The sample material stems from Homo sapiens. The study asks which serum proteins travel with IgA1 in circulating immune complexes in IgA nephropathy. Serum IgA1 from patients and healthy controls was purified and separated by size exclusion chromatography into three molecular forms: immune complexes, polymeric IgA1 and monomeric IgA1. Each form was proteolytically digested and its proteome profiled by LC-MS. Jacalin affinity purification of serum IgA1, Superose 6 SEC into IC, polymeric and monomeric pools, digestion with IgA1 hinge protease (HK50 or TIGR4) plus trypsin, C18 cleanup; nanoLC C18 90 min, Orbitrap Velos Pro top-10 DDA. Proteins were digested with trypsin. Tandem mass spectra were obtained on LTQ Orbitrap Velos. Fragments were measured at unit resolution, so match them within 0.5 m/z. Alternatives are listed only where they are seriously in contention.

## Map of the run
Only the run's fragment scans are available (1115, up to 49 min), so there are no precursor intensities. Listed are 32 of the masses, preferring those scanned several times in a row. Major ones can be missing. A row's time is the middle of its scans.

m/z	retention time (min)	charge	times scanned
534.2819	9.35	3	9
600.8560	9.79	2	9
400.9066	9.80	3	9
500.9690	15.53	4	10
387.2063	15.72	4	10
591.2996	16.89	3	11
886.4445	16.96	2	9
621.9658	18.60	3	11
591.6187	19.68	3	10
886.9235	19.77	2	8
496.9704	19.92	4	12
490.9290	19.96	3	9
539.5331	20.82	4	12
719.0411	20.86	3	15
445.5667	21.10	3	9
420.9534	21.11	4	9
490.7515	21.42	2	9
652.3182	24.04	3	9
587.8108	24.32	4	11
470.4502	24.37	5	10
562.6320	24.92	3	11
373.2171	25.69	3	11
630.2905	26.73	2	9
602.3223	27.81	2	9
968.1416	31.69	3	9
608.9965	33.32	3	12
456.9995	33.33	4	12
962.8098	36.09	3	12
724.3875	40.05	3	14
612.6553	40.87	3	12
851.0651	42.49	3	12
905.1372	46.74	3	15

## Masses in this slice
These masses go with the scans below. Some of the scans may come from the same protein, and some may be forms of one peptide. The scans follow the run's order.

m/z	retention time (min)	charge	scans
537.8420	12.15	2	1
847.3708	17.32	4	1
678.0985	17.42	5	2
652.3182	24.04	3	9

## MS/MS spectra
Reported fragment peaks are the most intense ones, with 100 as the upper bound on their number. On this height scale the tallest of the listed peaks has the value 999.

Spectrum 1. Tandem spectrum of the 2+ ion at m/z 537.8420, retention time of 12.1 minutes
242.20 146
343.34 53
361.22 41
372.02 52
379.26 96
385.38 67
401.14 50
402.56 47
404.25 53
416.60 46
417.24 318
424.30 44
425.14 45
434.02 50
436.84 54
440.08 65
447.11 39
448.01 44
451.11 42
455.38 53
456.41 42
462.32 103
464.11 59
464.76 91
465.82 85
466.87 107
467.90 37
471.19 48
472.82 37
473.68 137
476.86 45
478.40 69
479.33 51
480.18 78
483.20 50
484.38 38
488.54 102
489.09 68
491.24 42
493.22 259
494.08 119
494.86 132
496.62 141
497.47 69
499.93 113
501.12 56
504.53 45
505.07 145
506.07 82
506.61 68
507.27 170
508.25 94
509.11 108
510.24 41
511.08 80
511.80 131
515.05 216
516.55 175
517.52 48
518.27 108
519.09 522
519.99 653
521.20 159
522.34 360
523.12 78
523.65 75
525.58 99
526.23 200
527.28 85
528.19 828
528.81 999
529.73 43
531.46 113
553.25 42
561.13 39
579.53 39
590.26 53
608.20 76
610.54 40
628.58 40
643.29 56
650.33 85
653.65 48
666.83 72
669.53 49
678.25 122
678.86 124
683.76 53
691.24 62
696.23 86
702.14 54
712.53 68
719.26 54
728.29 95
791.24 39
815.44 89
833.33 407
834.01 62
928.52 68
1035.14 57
Fragment annotation:
b2	242.20
b3-H2O	361.22
b3	379.26
y7^2	417.24
p-H2O^2	528.81
y6	696.23
y7-H2O	815.44
y7	833.33
b8	928.52
Proposed sequence: LKHSLVLHK - 98%

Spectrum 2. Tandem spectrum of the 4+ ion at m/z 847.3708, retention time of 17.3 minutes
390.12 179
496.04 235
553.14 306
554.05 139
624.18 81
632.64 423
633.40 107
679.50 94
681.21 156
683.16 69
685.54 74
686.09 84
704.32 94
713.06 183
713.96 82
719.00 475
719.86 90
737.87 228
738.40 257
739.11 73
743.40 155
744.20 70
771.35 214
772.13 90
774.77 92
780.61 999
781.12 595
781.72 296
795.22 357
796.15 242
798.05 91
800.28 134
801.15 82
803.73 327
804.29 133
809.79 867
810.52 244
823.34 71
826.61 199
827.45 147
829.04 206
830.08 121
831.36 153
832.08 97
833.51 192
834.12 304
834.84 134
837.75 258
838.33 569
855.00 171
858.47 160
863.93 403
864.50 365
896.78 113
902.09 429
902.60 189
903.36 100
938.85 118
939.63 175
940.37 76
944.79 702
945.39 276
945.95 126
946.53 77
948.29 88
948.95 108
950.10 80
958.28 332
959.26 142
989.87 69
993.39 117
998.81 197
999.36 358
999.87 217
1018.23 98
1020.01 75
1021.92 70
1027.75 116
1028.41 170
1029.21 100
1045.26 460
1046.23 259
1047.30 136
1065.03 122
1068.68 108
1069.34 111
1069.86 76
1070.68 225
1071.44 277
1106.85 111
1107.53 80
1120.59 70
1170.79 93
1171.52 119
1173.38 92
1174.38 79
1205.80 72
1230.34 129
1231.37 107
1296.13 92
Fragment annotation:
y3	390.12
b8^2	496.04
y4	553.14
y4 iso1	554.05
y5	681.21
y6	795.22
y14^2	809.79
y15^2	858.47
y16^2	902.09
y7	958.28
y7 iso1	959.26
b19^2 or y8-NH3	1028.41
y8	1045.26
y8 iso1	1046.23
b21^2	1107.53
y21^2	1120.59
b22^2	1171.52
y9	1173.38
y9 iso1	1174.38
b23-H2O^2	1205.80
y10	1230.34
y10 iso1	1231.37
Proposed sequence: GWRCDNCRRPGGEPSPEGTTGQSYNQYSQR - 99%

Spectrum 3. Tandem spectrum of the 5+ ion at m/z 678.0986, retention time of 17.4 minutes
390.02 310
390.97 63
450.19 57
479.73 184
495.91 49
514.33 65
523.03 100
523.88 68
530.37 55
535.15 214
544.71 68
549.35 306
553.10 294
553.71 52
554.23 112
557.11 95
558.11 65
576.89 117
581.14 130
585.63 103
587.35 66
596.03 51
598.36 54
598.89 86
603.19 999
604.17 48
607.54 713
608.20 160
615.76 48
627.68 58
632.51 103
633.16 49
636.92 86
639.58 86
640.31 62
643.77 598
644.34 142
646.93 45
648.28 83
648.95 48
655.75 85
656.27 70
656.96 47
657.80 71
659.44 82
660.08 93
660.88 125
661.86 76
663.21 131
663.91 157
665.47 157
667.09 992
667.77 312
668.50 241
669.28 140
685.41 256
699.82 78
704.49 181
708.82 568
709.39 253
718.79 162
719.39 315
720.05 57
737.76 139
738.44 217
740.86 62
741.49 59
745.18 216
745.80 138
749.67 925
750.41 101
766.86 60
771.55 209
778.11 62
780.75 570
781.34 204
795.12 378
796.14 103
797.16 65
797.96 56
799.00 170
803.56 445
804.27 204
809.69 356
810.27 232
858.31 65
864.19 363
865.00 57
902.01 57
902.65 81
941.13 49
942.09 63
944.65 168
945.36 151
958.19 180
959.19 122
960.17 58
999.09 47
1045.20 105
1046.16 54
The same neutral mass as scan 2, at another charge and at about the same time. The peaks in common include that scan's y3, y4, y6, y7, y8, y14^2, y15^2 and y16^2.
Fragment annotation:
y3	390.02
y3 iso1	390.97
y4-H2O	535.15
y4	553.10
y5-H2O	663.21
y6	795.12
y6 iso1	796.14
y14^2	809.69
y15^2	858.31
y16^2	902.01
y7	958.19
y7 iso1	959.19
y8	1045.20
y8 iso1	1046.16
Proposed sequence: GWRCDNCRRPGGEPSPEGTTGQSYNQYSQR - 90%

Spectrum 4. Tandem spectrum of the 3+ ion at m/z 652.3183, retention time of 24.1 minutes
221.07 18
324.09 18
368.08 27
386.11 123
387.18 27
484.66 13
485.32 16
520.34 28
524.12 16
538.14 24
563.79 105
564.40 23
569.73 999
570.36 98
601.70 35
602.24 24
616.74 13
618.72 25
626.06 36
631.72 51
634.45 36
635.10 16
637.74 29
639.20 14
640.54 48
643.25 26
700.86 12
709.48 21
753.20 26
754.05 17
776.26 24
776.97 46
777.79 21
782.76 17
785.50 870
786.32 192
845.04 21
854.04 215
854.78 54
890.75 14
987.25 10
Fragment annotation:
b3	386.11
b3 iso1	387.18
y4	538.14
y14-H2O^3	563.79
y14^3	569.73
b10^2	601.70
y15^3	618.72
b12^2	709.48
y6	753.20
y13-H2O^2	776.26
y13^2	785.50
y14^2	854.04
Proposed sequence: TFHPLRSEAYNTFSER - 99%

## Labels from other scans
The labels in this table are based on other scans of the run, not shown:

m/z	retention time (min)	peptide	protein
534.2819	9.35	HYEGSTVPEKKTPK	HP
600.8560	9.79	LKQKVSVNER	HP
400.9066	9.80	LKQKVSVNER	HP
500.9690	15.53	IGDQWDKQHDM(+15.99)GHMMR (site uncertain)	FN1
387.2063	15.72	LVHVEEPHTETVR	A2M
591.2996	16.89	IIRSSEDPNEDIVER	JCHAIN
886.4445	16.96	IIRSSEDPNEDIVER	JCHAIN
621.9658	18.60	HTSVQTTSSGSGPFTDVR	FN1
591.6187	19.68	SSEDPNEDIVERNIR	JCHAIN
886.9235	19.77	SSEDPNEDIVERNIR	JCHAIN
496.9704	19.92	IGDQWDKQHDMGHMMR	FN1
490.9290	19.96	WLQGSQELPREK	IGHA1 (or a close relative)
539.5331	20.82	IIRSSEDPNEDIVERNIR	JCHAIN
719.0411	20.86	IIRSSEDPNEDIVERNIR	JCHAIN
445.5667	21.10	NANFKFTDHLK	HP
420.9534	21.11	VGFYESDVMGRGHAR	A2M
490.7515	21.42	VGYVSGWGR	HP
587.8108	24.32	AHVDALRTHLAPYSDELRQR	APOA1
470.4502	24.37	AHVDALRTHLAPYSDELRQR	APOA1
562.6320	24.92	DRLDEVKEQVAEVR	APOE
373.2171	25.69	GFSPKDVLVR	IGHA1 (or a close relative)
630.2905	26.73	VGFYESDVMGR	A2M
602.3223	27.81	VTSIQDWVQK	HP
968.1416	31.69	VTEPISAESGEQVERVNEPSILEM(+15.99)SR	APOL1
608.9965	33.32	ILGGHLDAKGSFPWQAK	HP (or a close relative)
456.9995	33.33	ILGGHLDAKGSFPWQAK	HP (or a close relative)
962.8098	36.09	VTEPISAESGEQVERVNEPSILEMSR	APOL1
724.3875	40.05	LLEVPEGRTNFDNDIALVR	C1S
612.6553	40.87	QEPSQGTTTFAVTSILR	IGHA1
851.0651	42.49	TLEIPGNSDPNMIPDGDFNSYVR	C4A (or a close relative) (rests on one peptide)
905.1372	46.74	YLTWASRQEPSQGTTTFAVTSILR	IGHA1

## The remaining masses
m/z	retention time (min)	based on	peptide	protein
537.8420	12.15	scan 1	LKHSLVLHK	F5
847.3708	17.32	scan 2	GWRCDNCRRPGGEPSPEGTTGQSYNQYSQR	FN1
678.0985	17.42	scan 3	GWRCDNCRRPGGEPSPEGTTGQSYNQYSQR	FN1
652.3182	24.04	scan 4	TFHPLRSEAYNTFSER	F5

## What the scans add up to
- Scans 1 and 4: 2 peptides of Coagulation factor V (F5, P12259). These scans cover residues 1047-1062 and 1064-1072 of its 2224 residues.